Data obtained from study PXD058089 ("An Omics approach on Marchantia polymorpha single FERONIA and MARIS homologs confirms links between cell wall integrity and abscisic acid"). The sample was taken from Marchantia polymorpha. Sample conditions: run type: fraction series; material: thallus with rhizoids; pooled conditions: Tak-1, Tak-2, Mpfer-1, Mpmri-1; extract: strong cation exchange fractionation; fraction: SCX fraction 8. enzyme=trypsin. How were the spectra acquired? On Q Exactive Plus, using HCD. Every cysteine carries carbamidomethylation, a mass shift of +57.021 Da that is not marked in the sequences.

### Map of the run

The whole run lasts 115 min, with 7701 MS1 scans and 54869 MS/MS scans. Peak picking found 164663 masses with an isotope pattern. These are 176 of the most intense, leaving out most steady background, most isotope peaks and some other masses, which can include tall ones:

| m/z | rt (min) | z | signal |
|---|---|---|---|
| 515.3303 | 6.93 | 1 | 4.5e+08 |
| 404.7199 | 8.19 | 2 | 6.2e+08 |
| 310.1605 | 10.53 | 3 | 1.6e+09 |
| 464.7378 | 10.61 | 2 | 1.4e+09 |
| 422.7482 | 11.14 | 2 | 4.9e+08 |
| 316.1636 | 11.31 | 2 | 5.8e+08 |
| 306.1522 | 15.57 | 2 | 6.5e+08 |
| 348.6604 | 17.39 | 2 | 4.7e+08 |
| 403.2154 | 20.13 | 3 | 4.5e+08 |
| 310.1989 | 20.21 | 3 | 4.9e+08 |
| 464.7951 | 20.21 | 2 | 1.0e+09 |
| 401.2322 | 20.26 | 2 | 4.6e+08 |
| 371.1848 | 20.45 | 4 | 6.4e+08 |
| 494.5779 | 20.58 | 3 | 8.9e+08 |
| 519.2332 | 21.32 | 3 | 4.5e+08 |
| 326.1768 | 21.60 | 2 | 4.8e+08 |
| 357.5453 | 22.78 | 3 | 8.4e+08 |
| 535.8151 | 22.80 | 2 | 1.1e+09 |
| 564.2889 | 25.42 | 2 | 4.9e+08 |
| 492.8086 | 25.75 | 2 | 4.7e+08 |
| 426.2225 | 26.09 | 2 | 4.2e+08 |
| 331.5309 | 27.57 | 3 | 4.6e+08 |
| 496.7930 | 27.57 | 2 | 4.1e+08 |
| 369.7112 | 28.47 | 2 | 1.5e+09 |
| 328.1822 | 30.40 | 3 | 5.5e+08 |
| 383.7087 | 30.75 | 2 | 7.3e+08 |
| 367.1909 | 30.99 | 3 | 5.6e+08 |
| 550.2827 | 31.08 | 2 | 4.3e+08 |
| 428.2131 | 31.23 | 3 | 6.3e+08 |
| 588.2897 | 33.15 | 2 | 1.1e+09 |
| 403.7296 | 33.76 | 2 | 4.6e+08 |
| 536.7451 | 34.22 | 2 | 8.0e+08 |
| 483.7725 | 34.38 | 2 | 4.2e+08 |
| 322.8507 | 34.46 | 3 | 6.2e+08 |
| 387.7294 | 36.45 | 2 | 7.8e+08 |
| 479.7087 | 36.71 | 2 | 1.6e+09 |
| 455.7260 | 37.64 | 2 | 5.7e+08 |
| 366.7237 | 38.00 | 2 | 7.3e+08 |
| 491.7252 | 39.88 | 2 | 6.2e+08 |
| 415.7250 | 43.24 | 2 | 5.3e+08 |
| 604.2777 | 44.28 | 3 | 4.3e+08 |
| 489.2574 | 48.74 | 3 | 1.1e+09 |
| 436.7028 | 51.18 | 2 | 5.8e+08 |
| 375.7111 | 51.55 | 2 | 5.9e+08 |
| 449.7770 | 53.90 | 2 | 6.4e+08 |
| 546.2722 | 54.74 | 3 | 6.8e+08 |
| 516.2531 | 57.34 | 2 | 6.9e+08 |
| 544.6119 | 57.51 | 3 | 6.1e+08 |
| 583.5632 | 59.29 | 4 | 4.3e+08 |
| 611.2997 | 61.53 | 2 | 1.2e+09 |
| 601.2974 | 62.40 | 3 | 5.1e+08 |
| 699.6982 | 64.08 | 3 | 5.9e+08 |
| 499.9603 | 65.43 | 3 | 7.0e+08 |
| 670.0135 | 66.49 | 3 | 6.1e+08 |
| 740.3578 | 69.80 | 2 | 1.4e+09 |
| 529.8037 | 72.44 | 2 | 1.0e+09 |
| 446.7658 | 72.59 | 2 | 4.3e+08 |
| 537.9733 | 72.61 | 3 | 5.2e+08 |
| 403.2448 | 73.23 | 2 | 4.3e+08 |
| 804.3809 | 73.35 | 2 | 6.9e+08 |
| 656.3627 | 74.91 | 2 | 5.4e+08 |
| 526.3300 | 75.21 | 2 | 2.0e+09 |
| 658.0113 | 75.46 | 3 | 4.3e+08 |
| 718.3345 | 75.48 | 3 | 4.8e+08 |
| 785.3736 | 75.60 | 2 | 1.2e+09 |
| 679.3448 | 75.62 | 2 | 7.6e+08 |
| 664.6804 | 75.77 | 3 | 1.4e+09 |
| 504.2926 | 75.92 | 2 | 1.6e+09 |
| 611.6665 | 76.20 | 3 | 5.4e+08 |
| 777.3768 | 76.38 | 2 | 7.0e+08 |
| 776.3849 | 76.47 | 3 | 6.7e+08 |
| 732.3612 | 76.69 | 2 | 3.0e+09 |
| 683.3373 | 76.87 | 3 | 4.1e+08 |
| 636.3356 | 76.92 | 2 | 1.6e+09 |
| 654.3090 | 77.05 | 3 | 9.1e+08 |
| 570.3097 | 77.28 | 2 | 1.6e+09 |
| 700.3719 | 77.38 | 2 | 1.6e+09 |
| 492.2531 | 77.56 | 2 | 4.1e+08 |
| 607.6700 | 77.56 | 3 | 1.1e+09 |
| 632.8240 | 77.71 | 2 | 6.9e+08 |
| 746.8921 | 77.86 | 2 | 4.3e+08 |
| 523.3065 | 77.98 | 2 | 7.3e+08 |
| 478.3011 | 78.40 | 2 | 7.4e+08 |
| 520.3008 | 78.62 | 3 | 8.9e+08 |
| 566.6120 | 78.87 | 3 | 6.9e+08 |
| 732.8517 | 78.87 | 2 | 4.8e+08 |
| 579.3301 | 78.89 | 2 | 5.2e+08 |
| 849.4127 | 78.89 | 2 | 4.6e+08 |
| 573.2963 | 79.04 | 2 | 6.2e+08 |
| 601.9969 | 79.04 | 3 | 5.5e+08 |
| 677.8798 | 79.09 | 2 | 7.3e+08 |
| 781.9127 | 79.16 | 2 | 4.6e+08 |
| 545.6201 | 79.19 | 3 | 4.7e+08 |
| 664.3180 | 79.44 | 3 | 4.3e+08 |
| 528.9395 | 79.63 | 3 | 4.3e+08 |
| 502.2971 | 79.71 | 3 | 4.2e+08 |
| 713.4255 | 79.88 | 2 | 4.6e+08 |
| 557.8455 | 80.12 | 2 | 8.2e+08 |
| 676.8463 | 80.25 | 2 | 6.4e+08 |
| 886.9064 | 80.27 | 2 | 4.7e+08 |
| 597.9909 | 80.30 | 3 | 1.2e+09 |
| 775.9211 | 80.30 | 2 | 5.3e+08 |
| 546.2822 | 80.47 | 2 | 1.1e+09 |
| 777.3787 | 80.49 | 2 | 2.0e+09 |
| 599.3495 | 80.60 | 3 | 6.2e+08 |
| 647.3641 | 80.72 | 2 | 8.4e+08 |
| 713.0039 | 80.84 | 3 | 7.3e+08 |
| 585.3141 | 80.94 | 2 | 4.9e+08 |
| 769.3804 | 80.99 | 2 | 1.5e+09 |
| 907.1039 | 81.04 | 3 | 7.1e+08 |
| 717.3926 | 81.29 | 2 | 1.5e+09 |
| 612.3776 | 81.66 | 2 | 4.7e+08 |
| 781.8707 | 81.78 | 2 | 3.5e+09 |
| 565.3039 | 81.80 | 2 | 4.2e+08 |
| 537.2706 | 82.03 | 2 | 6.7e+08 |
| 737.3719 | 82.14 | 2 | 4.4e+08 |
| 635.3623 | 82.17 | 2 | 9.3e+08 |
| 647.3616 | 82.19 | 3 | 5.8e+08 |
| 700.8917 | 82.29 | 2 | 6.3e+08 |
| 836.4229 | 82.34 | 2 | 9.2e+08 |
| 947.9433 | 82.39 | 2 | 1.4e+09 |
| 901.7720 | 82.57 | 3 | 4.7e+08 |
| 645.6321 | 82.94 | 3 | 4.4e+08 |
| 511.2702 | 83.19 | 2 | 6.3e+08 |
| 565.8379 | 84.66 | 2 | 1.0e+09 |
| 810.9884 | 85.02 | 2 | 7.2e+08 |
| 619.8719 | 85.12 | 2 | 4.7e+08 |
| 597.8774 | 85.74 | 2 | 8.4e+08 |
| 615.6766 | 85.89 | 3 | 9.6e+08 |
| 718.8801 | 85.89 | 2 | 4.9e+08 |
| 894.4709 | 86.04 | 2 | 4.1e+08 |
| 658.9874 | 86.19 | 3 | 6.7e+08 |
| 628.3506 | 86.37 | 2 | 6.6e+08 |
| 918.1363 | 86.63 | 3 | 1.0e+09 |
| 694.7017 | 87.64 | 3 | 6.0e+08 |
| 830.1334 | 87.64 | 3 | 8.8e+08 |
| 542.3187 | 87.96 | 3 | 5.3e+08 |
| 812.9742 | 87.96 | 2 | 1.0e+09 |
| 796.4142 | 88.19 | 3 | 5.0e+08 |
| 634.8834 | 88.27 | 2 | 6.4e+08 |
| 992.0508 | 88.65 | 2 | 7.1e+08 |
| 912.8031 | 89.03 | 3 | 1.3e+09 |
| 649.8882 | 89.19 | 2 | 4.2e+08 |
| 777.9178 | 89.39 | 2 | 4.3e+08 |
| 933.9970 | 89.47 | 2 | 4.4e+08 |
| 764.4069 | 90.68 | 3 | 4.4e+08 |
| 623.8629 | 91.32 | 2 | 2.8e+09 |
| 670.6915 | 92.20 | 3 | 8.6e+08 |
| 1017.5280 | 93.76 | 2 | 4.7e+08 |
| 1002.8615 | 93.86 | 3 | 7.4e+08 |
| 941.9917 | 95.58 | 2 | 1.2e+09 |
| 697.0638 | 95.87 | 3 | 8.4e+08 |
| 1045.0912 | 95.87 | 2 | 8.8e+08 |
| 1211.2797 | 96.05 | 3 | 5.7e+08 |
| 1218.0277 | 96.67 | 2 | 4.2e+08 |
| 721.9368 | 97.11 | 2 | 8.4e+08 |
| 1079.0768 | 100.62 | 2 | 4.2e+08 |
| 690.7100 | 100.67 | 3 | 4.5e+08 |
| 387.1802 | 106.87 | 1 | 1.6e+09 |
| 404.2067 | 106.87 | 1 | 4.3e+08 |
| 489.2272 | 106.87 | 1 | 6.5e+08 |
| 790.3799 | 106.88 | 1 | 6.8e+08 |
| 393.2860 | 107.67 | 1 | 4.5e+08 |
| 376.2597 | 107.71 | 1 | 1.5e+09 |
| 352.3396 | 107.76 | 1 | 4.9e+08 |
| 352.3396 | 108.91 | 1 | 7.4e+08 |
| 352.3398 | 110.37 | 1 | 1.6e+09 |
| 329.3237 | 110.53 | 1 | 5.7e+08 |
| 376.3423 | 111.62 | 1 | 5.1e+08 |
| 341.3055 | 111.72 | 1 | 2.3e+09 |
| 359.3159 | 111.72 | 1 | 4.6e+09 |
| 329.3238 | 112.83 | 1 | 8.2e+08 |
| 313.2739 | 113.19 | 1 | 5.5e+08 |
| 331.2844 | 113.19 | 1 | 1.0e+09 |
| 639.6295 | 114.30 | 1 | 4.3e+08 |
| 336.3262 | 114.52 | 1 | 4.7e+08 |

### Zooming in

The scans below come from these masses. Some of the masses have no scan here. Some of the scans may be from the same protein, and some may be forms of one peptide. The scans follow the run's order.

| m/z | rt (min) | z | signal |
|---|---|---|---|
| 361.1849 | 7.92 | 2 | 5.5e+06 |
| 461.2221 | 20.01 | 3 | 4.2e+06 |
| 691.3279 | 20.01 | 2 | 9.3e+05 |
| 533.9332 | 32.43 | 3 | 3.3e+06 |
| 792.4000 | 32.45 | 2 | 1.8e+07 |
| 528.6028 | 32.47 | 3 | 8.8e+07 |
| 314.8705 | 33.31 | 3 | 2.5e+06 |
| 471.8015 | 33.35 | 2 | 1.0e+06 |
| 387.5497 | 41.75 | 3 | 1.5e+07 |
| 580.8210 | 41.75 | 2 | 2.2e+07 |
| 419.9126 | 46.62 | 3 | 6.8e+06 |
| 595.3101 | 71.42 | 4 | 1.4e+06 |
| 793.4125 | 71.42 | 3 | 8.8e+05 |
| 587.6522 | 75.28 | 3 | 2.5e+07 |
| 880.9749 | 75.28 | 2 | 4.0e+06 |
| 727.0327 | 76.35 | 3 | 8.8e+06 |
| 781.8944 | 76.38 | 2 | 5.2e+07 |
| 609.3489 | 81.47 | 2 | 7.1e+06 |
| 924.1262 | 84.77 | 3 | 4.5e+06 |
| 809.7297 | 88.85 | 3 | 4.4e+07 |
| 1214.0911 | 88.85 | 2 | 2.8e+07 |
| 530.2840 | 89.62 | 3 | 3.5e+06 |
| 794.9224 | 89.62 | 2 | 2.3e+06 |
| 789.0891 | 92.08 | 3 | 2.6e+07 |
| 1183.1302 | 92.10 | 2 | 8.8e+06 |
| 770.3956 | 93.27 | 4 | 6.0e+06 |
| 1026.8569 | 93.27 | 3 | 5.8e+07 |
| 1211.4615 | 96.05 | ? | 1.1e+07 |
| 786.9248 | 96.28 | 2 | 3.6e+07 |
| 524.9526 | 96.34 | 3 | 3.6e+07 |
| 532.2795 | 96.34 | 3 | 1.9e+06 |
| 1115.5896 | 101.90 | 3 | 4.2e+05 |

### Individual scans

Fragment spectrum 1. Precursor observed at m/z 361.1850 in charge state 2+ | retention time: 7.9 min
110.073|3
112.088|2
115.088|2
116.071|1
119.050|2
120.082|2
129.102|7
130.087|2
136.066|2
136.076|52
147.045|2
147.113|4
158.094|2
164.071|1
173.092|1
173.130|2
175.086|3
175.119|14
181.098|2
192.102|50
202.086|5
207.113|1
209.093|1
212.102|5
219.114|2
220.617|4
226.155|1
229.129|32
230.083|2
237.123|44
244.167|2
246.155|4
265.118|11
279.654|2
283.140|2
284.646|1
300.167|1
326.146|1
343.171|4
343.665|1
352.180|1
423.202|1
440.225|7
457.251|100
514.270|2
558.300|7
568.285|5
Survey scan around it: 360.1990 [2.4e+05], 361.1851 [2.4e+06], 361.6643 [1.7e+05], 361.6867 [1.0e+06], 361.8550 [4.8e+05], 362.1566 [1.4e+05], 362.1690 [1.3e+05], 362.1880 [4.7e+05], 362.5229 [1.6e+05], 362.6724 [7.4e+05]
Potential peptides:
1) YTPAGGR	fair, 65%
Source protein: Uncharacterized protein (AXG93_2334s1180, A0A176W4D9), if the peptide is right
Identified fragments:
y1 175.119
y5 457.251
y5(2+) 229.129
y6 558.300
y6(2+) 279.654
b2 265.118
y1-NH3 158.094
y4-NH3 343.171
y5-NH3 440.225
y5-NH3(2+) 220.617
a2 237.123
precursor-H2O(2+) 352.180
int PAGG 283.140
immonium Y 136.076

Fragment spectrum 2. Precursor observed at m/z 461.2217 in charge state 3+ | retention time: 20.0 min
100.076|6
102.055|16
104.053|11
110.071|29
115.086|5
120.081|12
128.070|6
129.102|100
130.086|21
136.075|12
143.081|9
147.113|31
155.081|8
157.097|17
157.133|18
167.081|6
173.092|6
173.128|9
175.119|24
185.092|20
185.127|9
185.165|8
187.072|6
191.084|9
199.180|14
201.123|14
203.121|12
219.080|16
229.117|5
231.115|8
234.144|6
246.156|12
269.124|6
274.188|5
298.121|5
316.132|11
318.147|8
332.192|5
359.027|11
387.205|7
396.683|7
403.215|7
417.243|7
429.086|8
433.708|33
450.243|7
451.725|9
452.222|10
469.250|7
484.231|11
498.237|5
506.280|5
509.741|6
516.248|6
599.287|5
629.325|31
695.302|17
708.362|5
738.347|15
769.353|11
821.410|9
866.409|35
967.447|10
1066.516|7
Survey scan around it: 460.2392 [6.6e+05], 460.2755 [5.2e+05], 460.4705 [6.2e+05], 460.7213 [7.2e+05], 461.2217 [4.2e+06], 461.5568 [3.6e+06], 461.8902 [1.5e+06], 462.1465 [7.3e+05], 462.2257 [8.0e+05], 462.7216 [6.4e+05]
Potential peptides:
1) PSMVTPGNEHGQK	firm, 99%
Source protein: Fructose-bisphosphate aldolase (AXG93_3457s1020, A0A176VZC8)
Identified fragments:
y1 147.113
y3 332.192
y4 469.250
y7 769.353
y8 866.409
y8(2+) 433.708
y9(2+) 484.231
y10 1066.516
y11(2+) 599.287
b2 185.092
b3 316.132
b5 516.248
y1-H2O 129.102
y1-NH3 130.086
y4-NH3 452.222
y6-NH3 695.302
b2-H2O 167.081
b3-H2O 298.121
b5-H2O 498.237
a2 157.097
int PGN 269.124
int SMV 318.147
immonium E 102.055
immonium M 104.053
immonium H 110.071

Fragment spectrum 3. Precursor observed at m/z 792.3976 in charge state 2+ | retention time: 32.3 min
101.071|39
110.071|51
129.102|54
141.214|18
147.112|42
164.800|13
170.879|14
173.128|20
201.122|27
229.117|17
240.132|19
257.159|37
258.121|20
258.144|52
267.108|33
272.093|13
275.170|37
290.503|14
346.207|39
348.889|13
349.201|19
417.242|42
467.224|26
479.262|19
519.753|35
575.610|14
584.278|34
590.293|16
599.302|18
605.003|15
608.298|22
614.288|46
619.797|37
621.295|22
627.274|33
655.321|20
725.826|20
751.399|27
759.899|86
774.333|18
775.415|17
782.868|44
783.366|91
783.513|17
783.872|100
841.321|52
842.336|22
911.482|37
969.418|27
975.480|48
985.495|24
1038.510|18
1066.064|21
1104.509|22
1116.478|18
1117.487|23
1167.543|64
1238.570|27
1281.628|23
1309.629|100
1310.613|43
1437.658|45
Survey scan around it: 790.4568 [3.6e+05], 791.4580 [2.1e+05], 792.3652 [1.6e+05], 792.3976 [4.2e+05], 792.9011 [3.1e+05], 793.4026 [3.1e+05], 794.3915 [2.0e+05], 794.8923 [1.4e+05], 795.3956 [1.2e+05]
Potential peptides:
1) AWQGRPENVEAAQK	firm, 99%
Source protein: Fructose-bisphosphate aldolase (AXG93_3457s1020, A0A176VZC8)
Identified fragments:
y1 147.112
y2 275.170
y3 346.207
y4 417.242
y9 985.495
b2 258.121
b5 599.302
b9 1038.510
b9(2+) 519.753
b10 1167.543
b10(2+) 584.278
b11 1238.570
b11(2+) 619.797
b12 1309.629
b12(2+) 655.321
b13 1437.658
y1-H2O 129.102
y2-H2O 257.159
y2-NH3 258.144
a12 1281.628
precursor-NH3(2+) 783.872
immonium Q 101.071

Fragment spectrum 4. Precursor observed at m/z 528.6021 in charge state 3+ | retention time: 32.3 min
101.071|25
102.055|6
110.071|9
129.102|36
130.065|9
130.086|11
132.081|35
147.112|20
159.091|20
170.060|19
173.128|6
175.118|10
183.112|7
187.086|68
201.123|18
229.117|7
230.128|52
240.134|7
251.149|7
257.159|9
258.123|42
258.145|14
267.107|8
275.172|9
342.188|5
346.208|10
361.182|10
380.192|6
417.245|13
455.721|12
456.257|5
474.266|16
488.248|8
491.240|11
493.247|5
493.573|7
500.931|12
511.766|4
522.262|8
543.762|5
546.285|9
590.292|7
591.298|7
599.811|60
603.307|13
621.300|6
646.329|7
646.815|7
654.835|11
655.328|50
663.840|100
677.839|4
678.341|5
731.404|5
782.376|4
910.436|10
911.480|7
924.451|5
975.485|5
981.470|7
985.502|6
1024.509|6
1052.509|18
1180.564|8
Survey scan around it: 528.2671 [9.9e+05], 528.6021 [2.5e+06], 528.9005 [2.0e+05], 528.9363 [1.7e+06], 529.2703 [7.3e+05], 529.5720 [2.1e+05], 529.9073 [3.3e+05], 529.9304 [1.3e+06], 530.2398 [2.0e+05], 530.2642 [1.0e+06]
Same neutral mass as scan 3, at another charge and at about the same time. Recurring here: that scan's b2, y1, y2, y3, y4 and y9.
Potential peptides:
1) AWQGRPENVEAAQK	firm, 98%
Source protein: Fructose-bisphosphate aldolase (AXG93_3457s1020, A0A176VZC8)
Identified fragments:
y1 147.112
y2 275.172
y3 346.208
y4 417.245
y5 546.285
y9 985.502
y9(2+) 493.247
y11(2+) 599.811
y12(2+) 663.840
b2 258.123
y1-H2O 129.102
y1-NH3 130.086
y2-H2O 257.159
y2-NH3 258.145
y11-NH3(2+) 591.298
y12-H2O(2+) 654.835
b6-H2O 678.341
a2 230.128
int VE-CO 201.123
int VE 229.117
int QGR 342.188
immonium Q 101.071
immonium E 102.055
immonium W 159.091

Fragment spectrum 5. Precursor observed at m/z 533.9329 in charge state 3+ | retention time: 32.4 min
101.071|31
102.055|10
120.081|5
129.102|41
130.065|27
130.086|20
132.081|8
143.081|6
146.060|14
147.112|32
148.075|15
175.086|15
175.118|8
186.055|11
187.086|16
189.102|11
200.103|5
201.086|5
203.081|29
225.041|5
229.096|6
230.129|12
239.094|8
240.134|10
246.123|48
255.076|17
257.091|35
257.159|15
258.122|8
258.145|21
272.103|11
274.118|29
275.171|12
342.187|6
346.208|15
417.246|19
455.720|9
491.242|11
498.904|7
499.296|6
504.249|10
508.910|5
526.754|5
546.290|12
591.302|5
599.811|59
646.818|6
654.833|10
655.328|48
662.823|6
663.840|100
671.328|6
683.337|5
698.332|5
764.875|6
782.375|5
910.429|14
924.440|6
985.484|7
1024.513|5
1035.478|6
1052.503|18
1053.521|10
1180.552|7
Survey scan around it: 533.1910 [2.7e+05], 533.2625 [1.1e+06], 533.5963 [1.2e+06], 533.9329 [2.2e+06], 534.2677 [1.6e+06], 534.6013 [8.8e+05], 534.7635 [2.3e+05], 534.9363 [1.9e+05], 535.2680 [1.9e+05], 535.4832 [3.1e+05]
Compared with scan 4, the neutral mass is about 15.99 Da heavier. Shared peaks include that scan's y1, y2, y3, y4, y5, y9, y11(2+) and y12(2+). Shifted by that mass: that scan's b2 to 274.118.
Potential peptides:
1) AW[+15.9949]QGRPENVEAAQK	good, 90%
Source protein: Fructose-bisphosphate aldolase (AXG93_3457s1020, A0A176VZC8)
Identified fragments:
y1 147.112
y2 275.171
y3 346.208
y4 417.246
y5 546.290
y9 985.484
y11(2+) 599.811
y12(2+) 663.840
y13(2+) 764.875
b2 274.118
y1-H2O 129.102
y1-NH3 130.086
y2-H2O 257.159
y2-NH3 258.145
y11-NH3(2+) 591.302
y12-H2O(2+) 654.833
y12-NH3(2+) 655.328
a2 246.123
int AA 143.081
int AQ 200.103
int EA 201.086
int QGR 342.187
immonium Q 101.071
immonium E 102.055

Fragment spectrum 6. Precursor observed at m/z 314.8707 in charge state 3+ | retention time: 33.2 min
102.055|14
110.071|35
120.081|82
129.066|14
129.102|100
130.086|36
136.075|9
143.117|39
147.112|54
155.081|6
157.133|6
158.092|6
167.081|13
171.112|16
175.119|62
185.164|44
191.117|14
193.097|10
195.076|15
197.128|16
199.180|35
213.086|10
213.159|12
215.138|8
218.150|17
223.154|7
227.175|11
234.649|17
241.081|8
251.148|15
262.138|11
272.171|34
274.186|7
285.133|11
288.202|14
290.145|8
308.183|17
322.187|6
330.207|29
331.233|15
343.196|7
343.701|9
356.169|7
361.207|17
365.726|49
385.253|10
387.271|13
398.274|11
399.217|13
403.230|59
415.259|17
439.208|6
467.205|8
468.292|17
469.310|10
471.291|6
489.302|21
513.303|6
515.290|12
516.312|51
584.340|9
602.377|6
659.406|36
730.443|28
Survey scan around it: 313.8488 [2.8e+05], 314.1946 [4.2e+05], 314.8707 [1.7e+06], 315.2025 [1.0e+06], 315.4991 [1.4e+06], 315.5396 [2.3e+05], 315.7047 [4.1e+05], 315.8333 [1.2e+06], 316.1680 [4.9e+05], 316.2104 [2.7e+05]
Potential peptides:
1) IVAGIKVDK	firm, 99%
Source protein: Fructose-bisphosphate aldolase (AXG93_3457s1020, A0A176VZC8)
Identified fragments:
y1 147.112
y2 262.138
y3 361.207
y4 489.302
y6 659.406
y6(2+) 330.207
y7 730.443
y7(2+) 365.726
y8(2+) 415.259
b2 213.159
y1-H2O 129.102
y1-NH3 130.086
y3-H2O 343.196
y4-H2O 471.291
a2 185.164
int GIKV 398.274

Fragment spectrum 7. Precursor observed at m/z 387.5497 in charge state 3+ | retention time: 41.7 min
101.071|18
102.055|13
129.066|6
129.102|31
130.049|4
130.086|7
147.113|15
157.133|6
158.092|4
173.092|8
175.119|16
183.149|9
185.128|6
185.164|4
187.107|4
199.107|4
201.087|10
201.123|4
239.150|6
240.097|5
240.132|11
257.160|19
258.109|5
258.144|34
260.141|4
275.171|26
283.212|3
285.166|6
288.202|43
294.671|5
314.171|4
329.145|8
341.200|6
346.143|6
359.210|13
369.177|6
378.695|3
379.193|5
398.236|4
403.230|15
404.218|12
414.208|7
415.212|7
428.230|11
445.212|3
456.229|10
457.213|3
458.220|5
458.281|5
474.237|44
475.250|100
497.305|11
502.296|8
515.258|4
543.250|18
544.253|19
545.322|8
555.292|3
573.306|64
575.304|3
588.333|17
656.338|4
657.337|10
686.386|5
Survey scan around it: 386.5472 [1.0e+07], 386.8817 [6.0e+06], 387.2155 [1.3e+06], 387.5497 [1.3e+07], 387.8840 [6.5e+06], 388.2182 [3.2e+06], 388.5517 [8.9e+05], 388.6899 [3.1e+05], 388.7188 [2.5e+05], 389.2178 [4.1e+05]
Potential peptides:
1) KMVDVLAEQK	firm, 99%
Source protein: Fructose-bisphosphate aldolase (AXG93_3457s1020, A0A176VZC8)
Identified fragments:
y1 147.113
y2 275.171
y4 475.250
y5 588.333
y5(2+) 294.671
b2 260.141
b3 359.210
b4 474.237
b5 573.306
b6 686.386
y1-H2O 129.102
y1-NH3 130.086
y2-H2O 257.160
y2-NH3 258.144
y4-NH3 458.220
b3-H2O 341.200
b4-H2O 456.229
b4-NH3 457.213
b5-H2O 555.292
int LA-CO 157.133
int AE-CO 173.092
int LA 185.128
int AE 201.087
int EQ-H2O 240.097
int EQ 258.109
int VDV 314.171
int AEQ 329.145
int MVD 346.143
int MVDV 445.212
immonium Q 101.071
immonium E 102.055

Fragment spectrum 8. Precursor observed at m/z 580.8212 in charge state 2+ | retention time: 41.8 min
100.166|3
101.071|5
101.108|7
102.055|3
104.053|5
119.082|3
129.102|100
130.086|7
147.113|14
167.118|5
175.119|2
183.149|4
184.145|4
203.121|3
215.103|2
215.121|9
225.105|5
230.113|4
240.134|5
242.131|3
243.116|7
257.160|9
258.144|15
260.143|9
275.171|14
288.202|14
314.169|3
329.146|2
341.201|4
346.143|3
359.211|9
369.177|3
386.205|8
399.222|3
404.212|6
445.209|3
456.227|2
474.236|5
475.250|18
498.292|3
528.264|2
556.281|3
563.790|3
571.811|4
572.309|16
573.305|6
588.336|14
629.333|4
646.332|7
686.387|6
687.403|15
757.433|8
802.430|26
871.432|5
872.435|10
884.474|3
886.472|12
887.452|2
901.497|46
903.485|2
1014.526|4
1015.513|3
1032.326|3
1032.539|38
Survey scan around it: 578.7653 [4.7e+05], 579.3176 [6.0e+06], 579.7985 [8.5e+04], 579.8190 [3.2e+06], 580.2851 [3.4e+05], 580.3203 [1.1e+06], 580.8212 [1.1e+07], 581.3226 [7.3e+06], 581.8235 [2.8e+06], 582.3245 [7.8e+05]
Same neutral mass as scan 7, at another charge and at about the same time. Recurring here: that scan's b3, b4, b5, b6, y1, y2, y4 and y5.
Potential peptides:
1) KMVDVLAEQK	firm, 99%
Source protein: Fructose-bisphosphate aldolase (AXG93_3457s1020, A0A176VZC8)
Identified fragments:
y1 147.113
y2 275.171
y3 404.212
y4 475.250
y5 588.336
y6 687.403
y7 802.430
y8 901.497
y9 1032.539
b2 260.143
b3 359.211
b4 474.236
b5 573.305
b6 686.387
b7 757.433
b8 886.472
b9 1014.526
y1-H2O 129.102
y1-NH3 130.086
y2-H2O 257.160
y2-NH3 258.144
y3-H2O 386.205
y8-NH3 884.474
y9-NH3 1015.513
b2-H2O 242.131
b2-NH3 243.116
b3-H2O 341.201
b4-H2O 456.227
b5-NH3 556.281
a1 101.108
precursor-H2O(2+) 571.811
precursor-NH3(2+) 572.309
int VD 215.103
int VDV 314.169
int AEQ 329.146
int MVD 346.143
int DVLA 399.222
int MVDV 445.209
immonium Q 101.071
immonium E 102.055
immonium M 104.053

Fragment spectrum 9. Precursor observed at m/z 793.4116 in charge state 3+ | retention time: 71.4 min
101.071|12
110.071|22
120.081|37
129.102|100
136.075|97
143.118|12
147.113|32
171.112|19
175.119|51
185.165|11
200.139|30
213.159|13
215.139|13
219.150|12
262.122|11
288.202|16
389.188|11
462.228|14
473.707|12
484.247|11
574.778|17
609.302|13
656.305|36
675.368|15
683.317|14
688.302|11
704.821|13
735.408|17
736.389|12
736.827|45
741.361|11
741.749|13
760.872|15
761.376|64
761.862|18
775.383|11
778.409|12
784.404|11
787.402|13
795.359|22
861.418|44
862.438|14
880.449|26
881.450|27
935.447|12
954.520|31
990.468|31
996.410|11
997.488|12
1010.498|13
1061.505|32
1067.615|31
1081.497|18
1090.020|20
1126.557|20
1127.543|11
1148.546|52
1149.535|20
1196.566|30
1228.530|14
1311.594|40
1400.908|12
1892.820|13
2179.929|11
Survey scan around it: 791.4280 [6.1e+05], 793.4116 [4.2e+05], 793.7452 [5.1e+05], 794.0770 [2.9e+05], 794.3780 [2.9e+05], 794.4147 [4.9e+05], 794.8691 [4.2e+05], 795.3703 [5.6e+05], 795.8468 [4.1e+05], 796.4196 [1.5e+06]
Potential peptides:
1) AKANSLAQLGLYSAEGEAEEAKK	firm, 99%
Source protein: Fructose-bisphosphate aldolase (AXG93_3457s1020, A0A176VZC8)
Identified fragments:
y1 147.113
y6 675.368
y8 861.418
y9 990.468
y10 1061.505
y11 1148.546
y11(2+) 574.778
y12 1311.594
y12(2+) 656.305
y14(2+) 741.361
y19(2+) 997.488
b2 200.139
b10 954.520
b11 1067.615
y1-H2O 129.102
precursor-H2O(3+) 787.402
immonium Q 101.071
immonium Y 136.075

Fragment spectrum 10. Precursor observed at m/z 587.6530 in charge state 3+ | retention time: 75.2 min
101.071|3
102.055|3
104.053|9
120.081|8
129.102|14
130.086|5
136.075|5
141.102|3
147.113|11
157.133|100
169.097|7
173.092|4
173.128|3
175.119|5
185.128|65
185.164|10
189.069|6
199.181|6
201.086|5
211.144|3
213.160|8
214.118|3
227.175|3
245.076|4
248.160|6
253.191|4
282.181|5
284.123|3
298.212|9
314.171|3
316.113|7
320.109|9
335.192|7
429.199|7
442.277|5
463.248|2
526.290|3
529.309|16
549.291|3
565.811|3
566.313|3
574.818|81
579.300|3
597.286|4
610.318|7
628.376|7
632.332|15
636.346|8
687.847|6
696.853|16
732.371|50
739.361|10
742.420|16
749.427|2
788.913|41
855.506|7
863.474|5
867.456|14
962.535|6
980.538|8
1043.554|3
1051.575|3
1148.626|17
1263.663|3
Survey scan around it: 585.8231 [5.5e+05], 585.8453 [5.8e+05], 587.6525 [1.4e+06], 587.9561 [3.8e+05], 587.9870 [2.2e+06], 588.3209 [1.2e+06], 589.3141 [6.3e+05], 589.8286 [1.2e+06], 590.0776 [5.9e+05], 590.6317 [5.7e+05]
Potential peptides:
1) ALLAEDPALKEFQSTK	firm, 99%
Source protein: Uncharacterized protein (AXG93_698s1210, A0A176VG82)
Identified fragments:
y1 147.113
y2 248.160
y3 335.192
y4 463.248
y5 610.318
y6 739.361
y7 867.456
y8 980.538
y9 1051.575
y9(2+) 526.290
y10 1148.626
y10(2+) 574.818
y11 1263.663
y11(2+) 632.332
y12(2+) 696.853
y13(2+) 732.371
y14(2+) 788.913
b2 185.128
b3 298.212
y1-H2O 129.102
y1-NH3 130.086
y8-H2O 962.535
y10-H2O(2+) 565.811
y12-H2O(2+) 687.847
a2 157.133
int PA-CO 141.102
int PA 169.097
int AE-CO 173.092
int LL-CO 199.181
int AE 201.086
int LL 227.175
int ED 245.076
int PAL 282.181
int DPA 284.123
int LAE 314.171
int AED 316.113
int LAED 429.199
immonium Q 101.071
immonium E 102.055
immonium F 120.081
y10-H2O(2+) isotope 566.313

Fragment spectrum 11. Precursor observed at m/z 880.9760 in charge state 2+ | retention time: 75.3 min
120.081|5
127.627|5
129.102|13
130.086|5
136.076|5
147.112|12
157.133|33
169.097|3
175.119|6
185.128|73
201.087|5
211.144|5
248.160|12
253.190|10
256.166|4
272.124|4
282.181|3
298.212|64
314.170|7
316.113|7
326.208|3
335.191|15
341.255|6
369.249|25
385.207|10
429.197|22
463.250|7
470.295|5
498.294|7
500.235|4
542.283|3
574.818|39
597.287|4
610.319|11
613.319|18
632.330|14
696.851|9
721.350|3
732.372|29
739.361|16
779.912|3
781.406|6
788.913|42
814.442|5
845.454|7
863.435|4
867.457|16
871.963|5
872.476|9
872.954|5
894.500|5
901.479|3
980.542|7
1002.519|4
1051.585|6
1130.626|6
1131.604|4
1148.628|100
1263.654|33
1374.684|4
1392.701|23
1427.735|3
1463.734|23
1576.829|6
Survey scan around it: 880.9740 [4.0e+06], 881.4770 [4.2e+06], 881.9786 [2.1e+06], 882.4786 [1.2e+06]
Same neutral mass as scan 10, at another charge and at about the same time. Shared peaks include scan 10's y9, y10, y10(2+), y11, y11(2+), y12(2+), y13(2+) and y14(2+).
Potential peptides:
1) ALLAEDPALKEFQSTK	firm, 99%
Source protein: Uncharacterized protein (AXG93_698s1210, A0A176VG82)
Identified fragments:
y1 147.112
y2 248.160
y3 335.191
y4 463.250
y5 610.319
y6 739.361
y7 867.457
y8 980.542
y9 1051.585
y10 1148.628
y10(2+) 574.818
y11 1263.654
y11(2+) 632.330
y12 1392.701
y12(2+) 696.851
y13 1463.734
y13(2+) 732.372
y14 1576.829
y14(2+) 788.913
y15(2+) 845.454
b2 185.128
b3 298.212
b4 369.249
b5 498.294
b6 613.319
b8 781.406
b9 894.500
y1-H2O 129.102
y1-NH3 130.086
y6-H2O 721.350
y10-H2O 1130.626
y10-NH3 1131.604
y12-H2O 1374.684
y14-H2O(2+) 779.912
a2 157.133
a4 341.255
a5 470.295
precursor-H2O(2+) 871.963
int PA 169.097
int AE 201.087
int PAL 282.181
int LAE 314.170
int AED 316.113
int LAED 429.197
immonium F 120.081

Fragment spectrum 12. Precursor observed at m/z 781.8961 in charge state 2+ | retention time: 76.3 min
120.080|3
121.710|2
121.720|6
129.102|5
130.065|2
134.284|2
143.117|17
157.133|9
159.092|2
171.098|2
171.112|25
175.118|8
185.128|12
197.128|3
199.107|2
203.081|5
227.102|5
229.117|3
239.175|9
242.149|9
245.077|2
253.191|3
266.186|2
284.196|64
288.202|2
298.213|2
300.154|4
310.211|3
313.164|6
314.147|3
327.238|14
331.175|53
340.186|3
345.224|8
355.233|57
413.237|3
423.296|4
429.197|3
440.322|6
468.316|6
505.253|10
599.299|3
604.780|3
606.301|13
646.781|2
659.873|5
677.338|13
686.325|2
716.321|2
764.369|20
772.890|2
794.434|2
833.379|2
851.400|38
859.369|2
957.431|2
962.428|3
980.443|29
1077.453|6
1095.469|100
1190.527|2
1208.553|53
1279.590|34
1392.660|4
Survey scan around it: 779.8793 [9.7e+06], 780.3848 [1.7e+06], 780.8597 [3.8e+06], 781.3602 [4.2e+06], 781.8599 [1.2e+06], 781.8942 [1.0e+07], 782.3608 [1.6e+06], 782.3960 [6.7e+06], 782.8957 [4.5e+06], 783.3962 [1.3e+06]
Potential peptides:
1) GILAIDESSATCGLR	firm, 99%
Source protein: Fructose-bisphosphate aldolase (AXG93_3457s1020, A0A176VZC8)
Identified fragments:
y1 175.118
y2 288.202
y3 345.224
y4 505.253
y5 606.301
y6 677.338
y7 764.369
y8 851.400
y9 980.443
y10 1095.469
y11 1208.553
y11(2+) 604.780
y12 1279.590
b2 171.112
b3 284.196
b4 355.233
b5 468.316
y9-H2O 962.428
y10-H2O 1077.453
b3-H2O 266.186
a2 143.117
a4 327.238
a5 440.322
precursor-H2O(2+) 772.890
int LA-CO 157.133
int LA 185.128
int ID 229.117
int DE 245.077
int ILA 298.213
int AID 300.154
int LAID 413.237
int AIDE 429.197

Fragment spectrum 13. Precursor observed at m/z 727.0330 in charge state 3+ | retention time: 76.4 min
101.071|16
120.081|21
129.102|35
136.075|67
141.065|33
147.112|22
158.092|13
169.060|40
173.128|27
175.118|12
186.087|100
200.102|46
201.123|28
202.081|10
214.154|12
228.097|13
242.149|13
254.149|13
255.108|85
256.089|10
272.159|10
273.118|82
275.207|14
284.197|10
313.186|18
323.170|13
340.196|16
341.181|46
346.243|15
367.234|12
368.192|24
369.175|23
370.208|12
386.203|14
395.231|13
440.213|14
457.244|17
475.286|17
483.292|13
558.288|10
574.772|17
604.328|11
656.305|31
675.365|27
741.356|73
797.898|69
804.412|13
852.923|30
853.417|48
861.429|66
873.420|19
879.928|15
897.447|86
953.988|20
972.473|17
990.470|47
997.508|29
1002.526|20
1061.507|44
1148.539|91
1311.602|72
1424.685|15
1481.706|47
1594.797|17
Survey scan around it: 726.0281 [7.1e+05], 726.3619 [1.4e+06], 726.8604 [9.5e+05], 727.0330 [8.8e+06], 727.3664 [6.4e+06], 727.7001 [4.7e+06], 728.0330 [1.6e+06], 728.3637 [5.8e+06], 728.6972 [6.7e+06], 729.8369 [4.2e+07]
Compared with scan 9, the neutral mass is about 199.14 Da lighter. Shared peaks include that scan's y9, y10, y11, y11(2+), y12, y12(2+), y14(2+) and y19(2+).
Potential peptides:
1) ANSLAQLGLYSAEGEAEEAKK	firm, 99%
Source protein: Fructose-bisphosphate aldolase (AXG93_3457s1020, A0A176VZC8)
Identified fragments:
y1 147.112
y2 275.207
y3 346.243
y4 475.286
y5 604.328
y6 675.365
y7 804.412
y8 861.429
y9 990.470
y10 1061.507
y11 1148.539
y11(2+) 574.772
y12 1311.602
y12(2+) 656.305
y13 1424.685
y14 1481.706
y14(2+) 741.356
y15 1594.797
y15(2+) 797.898
y17(2+) 897.447
y18(2+) 953.988
y19(2+) 997.508
b2 186.087
b3 273.118
b4 386.203
b5 457.244
y1-H2O 129.102
y16-H2O(2+) 852.923
y16-NH3(2+) 853.417
b2-NH3 169.060
b3-H2O 255.108
b3-NH3 256.089
b4-H2O 368.192
b4-NH3 369.175
b5-NH3 440.213
a2 158.092
int SL-CO 173.128
int AQ 200.102
int SL 201.123
int NS 202.081
int QL-CO 214.154
int QL 242.149
int SLA-H2O 254.149
int SLA 272.159
int LGL 284.197
int LAQ 313.186
int AQLG 370.208
immonium Q 101.071
immonium Y 136.075

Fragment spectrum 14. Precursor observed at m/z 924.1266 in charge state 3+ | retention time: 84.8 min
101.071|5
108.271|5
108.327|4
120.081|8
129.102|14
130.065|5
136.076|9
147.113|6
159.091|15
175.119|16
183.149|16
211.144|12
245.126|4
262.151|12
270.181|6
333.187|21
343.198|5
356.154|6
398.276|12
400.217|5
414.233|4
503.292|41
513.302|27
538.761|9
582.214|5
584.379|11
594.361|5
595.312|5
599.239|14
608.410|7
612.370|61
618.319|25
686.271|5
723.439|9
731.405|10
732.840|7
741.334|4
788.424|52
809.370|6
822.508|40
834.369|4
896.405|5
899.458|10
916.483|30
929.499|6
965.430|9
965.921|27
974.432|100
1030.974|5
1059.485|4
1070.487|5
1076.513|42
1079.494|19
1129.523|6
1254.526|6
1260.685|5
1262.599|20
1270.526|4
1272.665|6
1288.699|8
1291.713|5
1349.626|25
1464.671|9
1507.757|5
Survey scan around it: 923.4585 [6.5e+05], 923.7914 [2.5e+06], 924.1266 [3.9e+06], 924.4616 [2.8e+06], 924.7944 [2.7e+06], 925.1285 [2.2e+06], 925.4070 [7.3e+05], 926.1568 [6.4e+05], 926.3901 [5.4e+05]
Potential peptides:
1) VDKGLVPLPGSNNESWCQGLDGLASR with an M+1 precursor	firm, 99%
Source protein: Fructose-bisphosphate aldolase (AXG93_3457s1020, A0A176VZC8)
Identified fragments:
y1 175.119
y2 262.151
y3 333.187
y5 503.292
y6 618.319
y7 731.405
y8 788.424
y9 916.483
y10 1076.513
y10(2+) 538.761
y11 1262.599
y12 1349.626
y18(2+) 974.432
y19(2+) 1030.974
y20(2+) 1079.494
b3 343.198
b4 400.217
b5 513.302
b6 612.370
b8 822.508
y2-NH3 245.126
y9-NH3 899.458
y10-NH3 1059.485
y18-H2O(2+) 965.430
y18-NH3(2+) 965.921
y20-H2O(2+) 1070.487
b6-H2O 594.361
a6 584.379
int PL-CO 183.149
int PL 211.144
int GLV 270.181
int PGSN 356.154
int KGLV 398.276
int DKGL 414.233
int PGSNNE 599.239
immonium Q 101.071
immonium W 159.091

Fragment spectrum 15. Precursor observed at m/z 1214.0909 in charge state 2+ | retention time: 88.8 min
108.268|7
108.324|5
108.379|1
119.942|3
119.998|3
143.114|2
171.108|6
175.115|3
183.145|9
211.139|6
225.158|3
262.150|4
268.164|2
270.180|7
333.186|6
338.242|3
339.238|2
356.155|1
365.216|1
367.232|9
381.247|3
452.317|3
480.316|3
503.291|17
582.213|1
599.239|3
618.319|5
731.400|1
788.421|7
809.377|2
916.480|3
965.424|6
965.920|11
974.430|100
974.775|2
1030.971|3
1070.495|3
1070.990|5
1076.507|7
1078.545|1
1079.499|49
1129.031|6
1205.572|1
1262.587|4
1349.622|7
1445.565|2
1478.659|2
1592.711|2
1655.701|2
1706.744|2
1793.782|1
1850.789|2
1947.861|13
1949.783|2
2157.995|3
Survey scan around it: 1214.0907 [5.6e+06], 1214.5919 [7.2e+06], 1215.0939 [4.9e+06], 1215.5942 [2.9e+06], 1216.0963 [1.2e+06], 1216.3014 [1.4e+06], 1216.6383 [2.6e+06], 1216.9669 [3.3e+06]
Potential peptides:
1) GLVPLPGSNNESWCQGLDGLASR	firm, 99%
Source protein: Fructose-bisphosphate aldolase (AXG93_3457s1020, A0A176VZC8)
Identified fragments:
y2 262.150
y3 333.186
y5 503.291
y6 618.319
y7 731.400
y8 788.421
y9 916.480
y10 1076.507
y11 1262.587
y12 1349.622
y13 1478.659
y14 1592.711
y15 1706.744
y16 1793.782
y17 1850.789
y18 1947.861
y18(2+) 974.430
y19(2+) 1030.971
y20 2157.995
y20(2+) 1079.499
y21(2+) 1129.031
b3 270.180
b4 367.232
b5 480.316
b11 1078.545
y18-H2O(2+) 965.424
y18-NH3(2+) 965.920
y20-H2O(2+) 1070.495
y20-NH3(2+) 1070.990
a4 339.238
precursor-NH3(2+) 1205.572
int LPG 268.164
int PGSN 356.155
int PLPG 365.216
int PGSNNE 599.239

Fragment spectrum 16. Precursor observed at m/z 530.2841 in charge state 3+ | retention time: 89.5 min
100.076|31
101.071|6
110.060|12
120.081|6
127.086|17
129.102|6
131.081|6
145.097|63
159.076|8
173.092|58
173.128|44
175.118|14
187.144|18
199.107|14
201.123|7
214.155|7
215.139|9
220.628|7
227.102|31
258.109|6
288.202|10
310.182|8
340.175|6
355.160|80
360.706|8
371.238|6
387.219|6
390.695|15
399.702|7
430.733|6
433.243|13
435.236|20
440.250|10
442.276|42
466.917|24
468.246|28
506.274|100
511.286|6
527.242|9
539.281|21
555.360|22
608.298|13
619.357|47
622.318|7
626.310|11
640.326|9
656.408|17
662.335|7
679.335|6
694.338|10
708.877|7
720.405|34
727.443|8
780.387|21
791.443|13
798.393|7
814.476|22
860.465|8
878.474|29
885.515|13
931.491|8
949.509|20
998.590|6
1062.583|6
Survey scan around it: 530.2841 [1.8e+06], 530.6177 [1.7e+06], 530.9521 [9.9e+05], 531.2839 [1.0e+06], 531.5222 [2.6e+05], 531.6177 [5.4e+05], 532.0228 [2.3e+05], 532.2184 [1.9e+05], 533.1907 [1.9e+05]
Potential peptides:
1) ATPEQIASATLAM[+15.9949]LR	firm, 99%
Source protein: Fructose-bisphosphate aldolase (AXG93_3457s1020, A0A176VZC8)
Identified fragments:
y1 175.118
y2 288.202
y3 435.236
y4 506.274
y5 619.357
y5(2+) 310.182
y6 720.405
y6(2+) 360.706
y7 791.443
y8 878.474
y9 949.509
y10 1062.583
y13(2+) 708.877
b2 173.092
b5 527.242
b6 640.326
b8 798.393
y3-CH4SO 371.238
y4-CH4SO 442.276
y5-CH4SO 555.360
y6-CH4SO 656.408
y7-CH4SO 727.443
y7-H2O(2+) 387.219
y8-CH4SO 814.476
y8-H2O 860.465
y8-H2O(2+) 430.733
y9-CH4SO 885.515
y9-H2O 931.491
y10-CH4SO 998.590
b6-H2O 622.318
b7-NH3 694.338
b8-H2O 780.387
a2 145.097
int AS-CO 131.081
int AS 159.076
int TL-CO 187.144
int TP 199.107
int TL 215.139
int PE 227.102
int EQ 258.109
int PEQ 355.160
int PEQI 468.246
int PEQIA 539.281
int PEQIAS 626.310
immonium Q 101.071

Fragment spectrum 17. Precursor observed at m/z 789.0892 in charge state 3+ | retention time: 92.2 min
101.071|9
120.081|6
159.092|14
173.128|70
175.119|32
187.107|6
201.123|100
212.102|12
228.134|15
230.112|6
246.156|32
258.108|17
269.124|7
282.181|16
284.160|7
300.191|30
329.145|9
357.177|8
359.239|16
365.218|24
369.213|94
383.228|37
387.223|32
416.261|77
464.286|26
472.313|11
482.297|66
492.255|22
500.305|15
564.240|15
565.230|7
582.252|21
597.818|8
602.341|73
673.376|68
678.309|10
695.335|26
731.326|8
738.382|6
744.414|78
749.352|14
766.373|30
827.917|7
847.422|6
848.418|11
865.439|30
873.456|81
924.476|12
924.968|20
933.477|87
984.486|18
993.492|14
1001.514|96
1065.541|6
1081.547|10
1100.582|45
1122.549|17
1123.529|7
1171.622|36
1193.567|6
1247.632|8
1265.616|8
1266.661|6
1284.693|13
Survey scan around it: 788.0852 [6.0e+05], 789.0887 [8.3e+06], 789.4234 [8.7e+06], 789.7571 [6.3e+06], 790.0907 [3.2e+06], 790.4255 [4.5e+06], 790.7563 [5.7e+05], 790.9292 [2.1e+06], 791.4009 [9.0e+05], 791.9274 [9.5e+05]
Potential peptides:
1) TVVSIPNGPSELAVQEAAWGLAR	firm, 99%
Source protein: Fructose-bisphosphate aldolase (AXG93_3457s1020, A0A176VZC8)
Identified fragments:
y1 175.119
y2 246.156
y3 359.239
y4 416.261
y5 602.341
y6 673.376
y7 744.414
y8 873.456
y9 1001.514
y10 1100.582
y11 1171.622
y12 1284.693
y18(2+) 933.477
b2 201.123
b3 300.191
b4 387.223
b5 500.305
b11 1081.547
y9-NH3 984.486
y9-H2O(2+) 492.255
y18-H2O(2+) 924.476
y18-NH3(2+) 924.968
b3-H2O 282.181
b4-H2O 369.213
b5-H2O 482.297
a2 173.128
a5 472.313
int VS 187.107
int PN 212.102
int VQ 228.134
int QE-CO 230.112
int QE 258.108
int PNG 269.124
int QEA 329.145
int VQE 357.177
int PNGPSE 582.252
immonium Q 101.071
immonium W 159.092

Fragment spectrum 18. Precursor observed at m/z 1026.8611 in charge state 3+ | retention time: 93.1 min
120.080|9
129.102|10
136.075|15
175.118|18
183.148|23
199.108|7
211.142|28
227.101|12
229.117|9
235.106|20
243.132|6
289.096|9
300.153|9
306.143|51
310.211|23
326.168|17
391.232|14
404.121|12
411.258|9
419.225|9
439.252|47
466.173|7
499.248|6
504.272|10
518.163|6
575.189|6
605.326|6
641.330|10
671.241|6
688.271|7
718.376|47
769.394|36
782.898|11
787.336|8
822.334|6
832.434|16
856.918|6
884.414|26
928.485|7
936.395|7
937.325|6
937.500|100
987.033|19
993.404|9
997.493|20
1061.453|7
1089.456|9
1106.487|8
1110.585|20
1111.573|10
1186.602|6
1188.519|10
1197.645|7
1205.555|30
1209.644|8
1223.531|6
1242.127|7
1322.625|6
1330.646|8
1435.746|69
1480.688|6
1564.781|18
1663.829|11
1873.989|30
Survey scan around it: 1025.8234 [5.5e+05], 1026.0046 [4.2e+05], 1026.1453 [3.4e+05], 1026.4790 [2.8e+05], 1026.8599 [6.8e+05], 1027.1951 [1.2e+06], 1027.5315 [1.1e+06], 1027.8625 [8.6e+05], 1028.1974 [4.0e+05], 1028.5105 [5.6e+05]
Potential peptides:
1) YAAICQDNGLVPIVEPEVLLDGAHSIER	firm, 99%
Source protein: Fructose-bisphosphate aldolase (AXG93_3457s1020, A0A176VZC8)
Identified fragments:
y1 175.118
y4 504.272
y5 641.330
y7 769.394
y8 884.414
y9 997.493
y9(2+) 499.248
y10 1110.585
y11 1209.644
y11(2+) 605.326
y13 1435.746
y13(2+) 718.376
y14 1564.781
y14(2+) 782.898
y15 1663.829
y15(2+) 832.434
y17 1873.989
y17(2+) 937.500
y18(2+) 987.033
y22(2+) 1186.602
y24(2+) 1330.646
b2 235.106
b3 306.143
b4 419.225
b7 822.334
b8 936.395
b9 993.404
b10 1106.487
b11 1205.555
y17-H2O(2+) 928.485
y23-NH3(2+) 1242.127
b10-NH3 1089.456
b11-NH3 1188.519
b25-H2O(2+) 1322.625
a4 391.232
int PI-CO 183.148
int EP-CO 199.108
int PI 211.142
int EP 227.101
int VE 229.117
int IE 243.132
int CQ 289.096
int LVP 310.211
int VEP 326.168
int CQD 404.121
int PIVE 439.252
int CQDN 518.163
immonium Y 136.075

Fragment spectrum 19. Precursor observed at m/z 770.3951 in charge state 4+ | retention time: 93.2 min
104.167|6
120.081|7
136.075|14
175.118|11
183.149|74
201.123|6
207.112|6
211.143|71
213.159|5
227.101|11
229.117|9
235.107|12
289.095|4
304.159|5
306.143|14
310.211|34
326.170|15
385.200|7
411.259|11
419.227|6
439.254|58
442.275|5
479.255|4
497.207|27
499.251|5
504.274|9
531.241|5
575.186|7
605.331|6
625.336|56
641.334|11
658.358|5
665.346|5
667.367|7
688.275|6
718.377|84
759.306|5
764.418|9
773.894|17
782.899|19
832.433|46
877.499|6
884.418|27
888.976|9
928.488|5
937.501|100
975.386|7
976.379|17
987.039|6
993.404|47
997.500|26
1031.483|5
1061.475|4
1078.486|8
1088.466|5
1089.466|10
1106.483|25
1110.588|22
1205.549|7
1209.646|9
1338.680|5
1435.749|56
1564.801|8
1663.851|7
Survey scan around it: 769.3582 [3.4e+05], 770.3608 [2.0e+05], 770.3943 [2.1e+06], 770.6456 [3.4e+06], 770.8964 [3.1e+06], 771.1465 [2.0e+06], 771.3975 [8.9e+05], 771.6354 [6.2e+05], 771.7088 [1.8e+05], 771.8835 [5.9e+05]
The same neutral mass as scan 18, in a different charge state and at about the same time. Recurring here: scan 18's y13, y13(2+), y14, y14(2+), y15, y15(2+), y17(2+) and y18(2+).
Potential peptides:
1) YAAICQDNGLVPIVEPEVLLDGAHSIER	firm, 99%
Source protein: Fructose-bisphosphate aldolase (AXG93_3457s1020, A0A176VZC8)
Identified fragments:
y1 175.118
y2 304.159
y4 504.274
y5 641.334
y7(2+) 385.200
y8 884.418
y9 997.500
y9(2+) 499.251
y10 1110.588
y11 1209.646
y11(2+) 605.331
y13 1435.749
y13(2+) 718.377
y13(3+) 479.255
y14 1564.801
y14(2+) 782.899
y15 1663.851
y15(2+) 832.433
y16(2+) 888.976
y17(2+) 937.501
y17(3+) 625.336
y18(2+) 987.039
y18(3+) 658.358
b2 235.107
b3 306.143
b4 419.227
b9 993.404
b10 1106.483
b11 1205.549
y14-H2O(2+) 773.894
y17-H2O(2+) 928.488
b9-H2O 975.386
b9-NH3 976.379
b10-NH3 1089.466
a2 207.112
int PI-CO 183.149
int SI 201.123
int PI 211.143
int LV 213.159
int EP 227.101
int VE 229.117
int CQ 289.095
int LVP 310.211
int VEP 326.170
int PIVE 439.254
int PIVEPE 665.346
int PEVLLD 667.367
immonium Y 136.075

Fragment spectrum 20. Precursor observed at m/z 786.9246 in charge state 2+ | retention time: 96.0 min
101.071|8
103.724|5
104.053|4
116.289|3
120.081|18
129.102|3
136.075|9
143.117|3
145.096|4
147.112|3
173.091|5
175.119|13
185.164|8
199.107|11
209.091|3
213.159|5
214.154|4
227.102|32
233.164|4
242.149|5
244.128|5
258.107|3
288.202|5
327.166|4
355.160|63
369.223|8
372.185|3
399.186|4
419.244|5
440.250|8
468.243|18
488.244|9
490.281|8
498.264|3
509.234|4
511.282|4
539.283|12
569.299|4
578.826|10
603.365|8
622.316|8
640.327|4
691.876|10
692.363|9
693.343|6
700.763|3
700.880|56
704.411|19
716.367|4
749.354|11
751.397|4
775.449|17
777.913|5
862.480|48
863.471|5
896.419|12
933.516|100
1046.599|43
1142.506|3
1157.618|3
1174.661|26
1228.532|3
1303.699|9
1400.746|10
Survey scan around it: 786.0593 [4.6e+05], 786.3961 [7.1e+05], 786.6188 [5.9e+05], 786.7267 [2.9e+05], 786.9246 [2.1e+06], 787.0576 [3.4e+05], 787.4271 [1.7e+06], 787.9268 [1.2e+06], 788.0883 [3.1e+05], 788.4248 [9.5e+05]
Compared with scan 16, this peptide measures about 16.00 Da lighter. The peaks in common include that scan's b2, b6, y1 and y2. Shifted by that mass: that scan's y3 to 419.244, y4 to 490.281, y5 to 603.365, y6 to 704.411, y7 to 775.449.
Potential peptides:
1) ATPEQIASATLAMLR	firm, 99%
Source protein: Fructose-bisphosphate aldolase (AXG93_3457s1020, A0A176VZC8)
Identified fragments:
y1 175.119
y2 288.202
y3 419.244
y4 490.281
y5 603.365
y6 704.411
y7 775.449
y8 862.480
y9 933.516
y10 1046.599
y11 1174.661
y12 1303.699
y13 1400.746
y13(2+) 700.880
y14(2+) 751.397
b2 173.091
b4 399.186
b6 640.327
y11-H2O(2+) 578.826
y13-H2O(2+) 691.876
y13-NH3(2+) 692.363
b5-H2O 509.234
b6-H2O 622.316
a2 145.096
a3 242.149
precursor-H2O(2+) 777.913
int TP 199.107
int PE-H2O 209.091
int PE 227.102
int EQ 258.107
int PEQ 355.160
int PEQI 468.243
int PEQIA 539.283
immonium Q 101.071
immonium M 104.053

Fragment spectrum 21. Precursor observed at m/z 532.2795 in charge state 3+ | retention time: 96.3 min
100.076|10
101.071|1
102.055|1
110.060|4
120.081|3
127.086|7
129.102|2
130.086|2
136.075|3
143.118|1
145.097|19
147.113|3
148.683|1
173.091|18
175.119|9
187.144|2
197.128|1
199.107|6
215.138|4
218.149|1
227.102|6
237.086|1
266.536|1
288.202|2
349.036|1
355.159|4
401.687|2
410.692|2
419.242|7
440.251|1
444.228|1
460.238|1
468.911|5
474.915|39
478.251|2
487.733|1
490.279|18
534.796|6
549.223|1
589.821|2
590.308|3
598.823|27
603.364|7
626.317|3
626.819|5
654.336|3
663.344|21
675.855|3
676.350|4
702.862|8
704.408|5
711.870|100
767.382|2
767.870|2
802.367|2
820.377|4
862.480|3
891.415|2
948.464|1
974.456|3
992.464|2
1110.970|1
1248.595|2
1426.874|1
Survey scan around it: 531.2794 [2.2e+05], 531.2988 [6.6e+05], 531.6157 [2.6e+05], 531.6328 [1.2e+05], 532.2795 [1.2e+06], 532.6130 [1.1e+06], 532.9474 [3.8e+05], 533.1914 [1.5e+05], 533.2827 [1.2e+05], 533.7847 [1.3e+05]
Potential peptides: no peptide assigned

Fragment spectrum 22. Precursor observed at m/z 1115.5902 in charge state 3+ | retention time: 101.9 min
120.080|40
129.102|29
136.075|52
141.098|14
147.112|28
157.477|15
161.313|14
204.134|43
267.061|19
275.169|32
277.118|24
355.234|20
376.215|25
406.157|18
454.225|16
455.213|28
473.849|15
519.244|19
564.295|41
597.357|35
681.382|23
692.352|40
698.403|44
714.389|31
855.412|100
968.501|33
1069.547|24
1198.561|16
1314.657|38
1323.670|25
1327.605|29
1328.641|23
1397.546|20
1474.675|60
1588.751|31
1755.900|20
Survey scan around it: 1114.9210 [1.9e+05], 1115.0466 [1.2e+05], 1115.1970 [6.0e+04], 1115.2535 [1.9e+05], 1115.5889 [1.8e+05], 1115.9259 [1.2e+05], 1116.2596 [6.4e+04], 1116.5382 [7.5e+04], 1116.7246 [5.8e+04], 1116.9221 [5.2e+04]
Potential peptides:
1) QLLLETPGLGEYISGAILFEETLYQSTTAGK with an M+2 precursor	good, 90%
Source protein: Fructose-bisphosphate aldolase (AXG93_3457s1020, A0A176VZC8)
Identified fragments:
y1 147.112
y2 204.134
y3 275.169
y4 376.215
y6 564.295
y7 692.352
y8 855.412
y9 968.501
y10 1069.547
b3 355.234
b5 597.357
b6 698.403
y1-H2O 129.102
y25-NH3(2+) 1314.657
b6-NH3 681.382
int FE 277.118
int FEE 406.157
int PGLGE 454.225
int LFEE 519.244
immonium F 120.080
immonium Y 136.075

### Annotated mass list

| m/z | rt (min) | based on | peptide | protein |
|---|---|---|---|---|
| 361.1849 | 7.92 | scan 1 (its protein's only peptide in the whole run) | YTPAGGR (uncertain) | Uncharacterized protein (A0A176W4D9), if the peptide is right (rests on one peptide) |
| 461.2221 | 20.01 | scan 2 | PSMVTPGNEHGQK | Fructose-bisphosphate aldolase (A0A176VZC8) |
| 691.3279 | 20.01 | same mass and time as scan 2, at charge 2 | PSMVTPGNEHGQK | Fructose-bisphosphate aldolase (A0A176VZC8) |
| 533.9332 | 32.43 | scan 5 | AW[+15.9949]QGRPENVEAAQK | Fructose-bisphosphate aldolase (A0A176VZC8) |
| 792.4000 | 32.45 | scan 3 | AWQGRPENVEAAQK | Fructose-bisphosphate aldolase (A0A176VZC8) |
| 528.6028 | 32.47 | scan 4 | AWQGRPENVEAAQK | Fructose-bisphosphate aldolase (A0A176VZC8) |
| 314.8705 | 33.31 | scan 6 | IVAGIKVDK | Fructose-bisphosphate aldolase (A0A176VZC8) |
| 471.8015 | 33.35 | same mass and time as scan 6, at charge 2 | IVAGIKVDK | Fructose-bisphosphate aldolase (A0A176VZC8) |
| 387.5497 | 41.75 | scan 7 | KMVDVLAEQK | Fructose-bisphosphate aldolase (A0A176VZC8) |
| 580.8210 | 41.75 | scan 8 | KMVDVLAEQK | Fructose-bisphosphate aldolase (A0A176VZC8) |
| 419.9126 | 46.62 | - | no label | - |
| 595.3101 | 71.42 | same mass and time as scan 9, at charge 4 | AKANSLAQLGLYSAEGEAEEAKK | Fructose-bisphosphate aldolase (A0A176VZC8) |
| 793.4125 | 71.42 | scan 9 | AKANSLAQLGLYSAEGEAEEAKK | Fructose-bisphosphate aldolase (A0A176VZC8) |
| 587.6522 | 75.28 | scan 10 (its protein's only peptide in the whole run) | ALLAEDPALKEFQSTK | Uncharacterized protein (A0A176VG82) (rests on one peptide) |
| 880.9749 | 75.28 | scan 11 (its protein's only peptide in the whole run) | ALLAEDPALKEFQSTK | Uncharacterized protein (A0A176VG82) (rests on one peptide) |
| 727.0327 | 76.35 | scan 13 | ANSLAQLGLYSAEGEAEEAKK | Fructose-bisphosphate aldolase (A0A176VZC8) |
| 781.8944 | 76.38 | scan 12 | GILAIDESSATCGLR | Fructose-bisphosphate aldolase (A0A176VZC8) |
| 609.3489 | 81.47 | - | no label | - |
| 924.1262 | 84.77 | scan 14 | VDKGLVPLPGSNNESWCQGLDGLASR with an M+1 precursor | Fructose-bisphosphate aldolase (A0A176VZC8) |
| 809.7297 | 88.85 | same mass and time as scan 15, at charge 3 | GLVPLPGSNNESWCQGLDGLASR | Fructose-bisphosphate aldolase (A0A176VZC8) |
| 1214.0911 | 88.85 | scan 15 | GLVPLPGSNNESWCQGLDGLASR | Fructose-bisphosphate aldolase (A0A176VZC8) |
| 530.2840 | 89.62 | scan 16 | ATPEQIASATLAM[+15.9949]LR | Fructose-bisphosphate aldolase (A0A176VZC8) |
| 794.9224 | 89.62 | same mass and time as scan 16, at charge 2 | ATPEQIASATLAM[+15.9949]LR | Fructose-bisphosphate aldolase (A0A176VZC8) |
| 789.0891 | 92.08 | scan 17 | TVVSIPNGPSELAVQEAAWGLAR | Fructose-bisphosphate aldolase (A0A176VZC8) |
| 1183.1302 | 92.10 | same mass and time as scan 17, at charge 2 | TVVSIPNGPSELAVQEAAWGLAR | Fructose-bisphosphate aldolase (A0A176VZC8) |
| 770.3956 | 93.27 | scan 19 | YAAICQDNGLVPIVEPEVLLDGAHSIER | Fructose-bisphosphate aldolase (A0A176VZC8) |
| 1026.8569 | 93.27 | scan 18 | YAAICQDNGLVPIVEPEVLLDGAHSIER | Fructose-bisphosphate aldolase (A0A176VZC8) |
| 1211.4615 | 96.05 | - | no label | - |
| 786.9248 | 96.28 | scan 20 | ATPEQIASATLAMLR | Fructose-bisphosphate aldolase (A0A176VZC8) |
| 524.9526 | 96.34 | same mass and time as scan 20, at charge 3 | ATPEQIASATLAMLR | Fructose-bisphosphate aldolase (A0A176VZC8) |
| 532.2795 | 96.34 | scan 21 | no label | - |
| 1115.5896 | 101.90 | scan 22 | QLLLETPGLGEYISGAILFEETLYQSTTAGK with an M+2 precursor | Fructose-bisphosphate aldolase (A0A176VZC8) |

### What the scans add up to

- Scans 2, 3, 4, 5, 6, 7, 8, 9, 12, 13, 14, 15, 16, 17, 18, 19, 20 and 22: 13 peptides of Fructose-bisphosphate aldolase (AXG93_3457s1020, A0A176VZC8). These scans cover residues 66-80, 98-170, 186-236, 266-293, 346-359 and 365-387 of its 557 residues.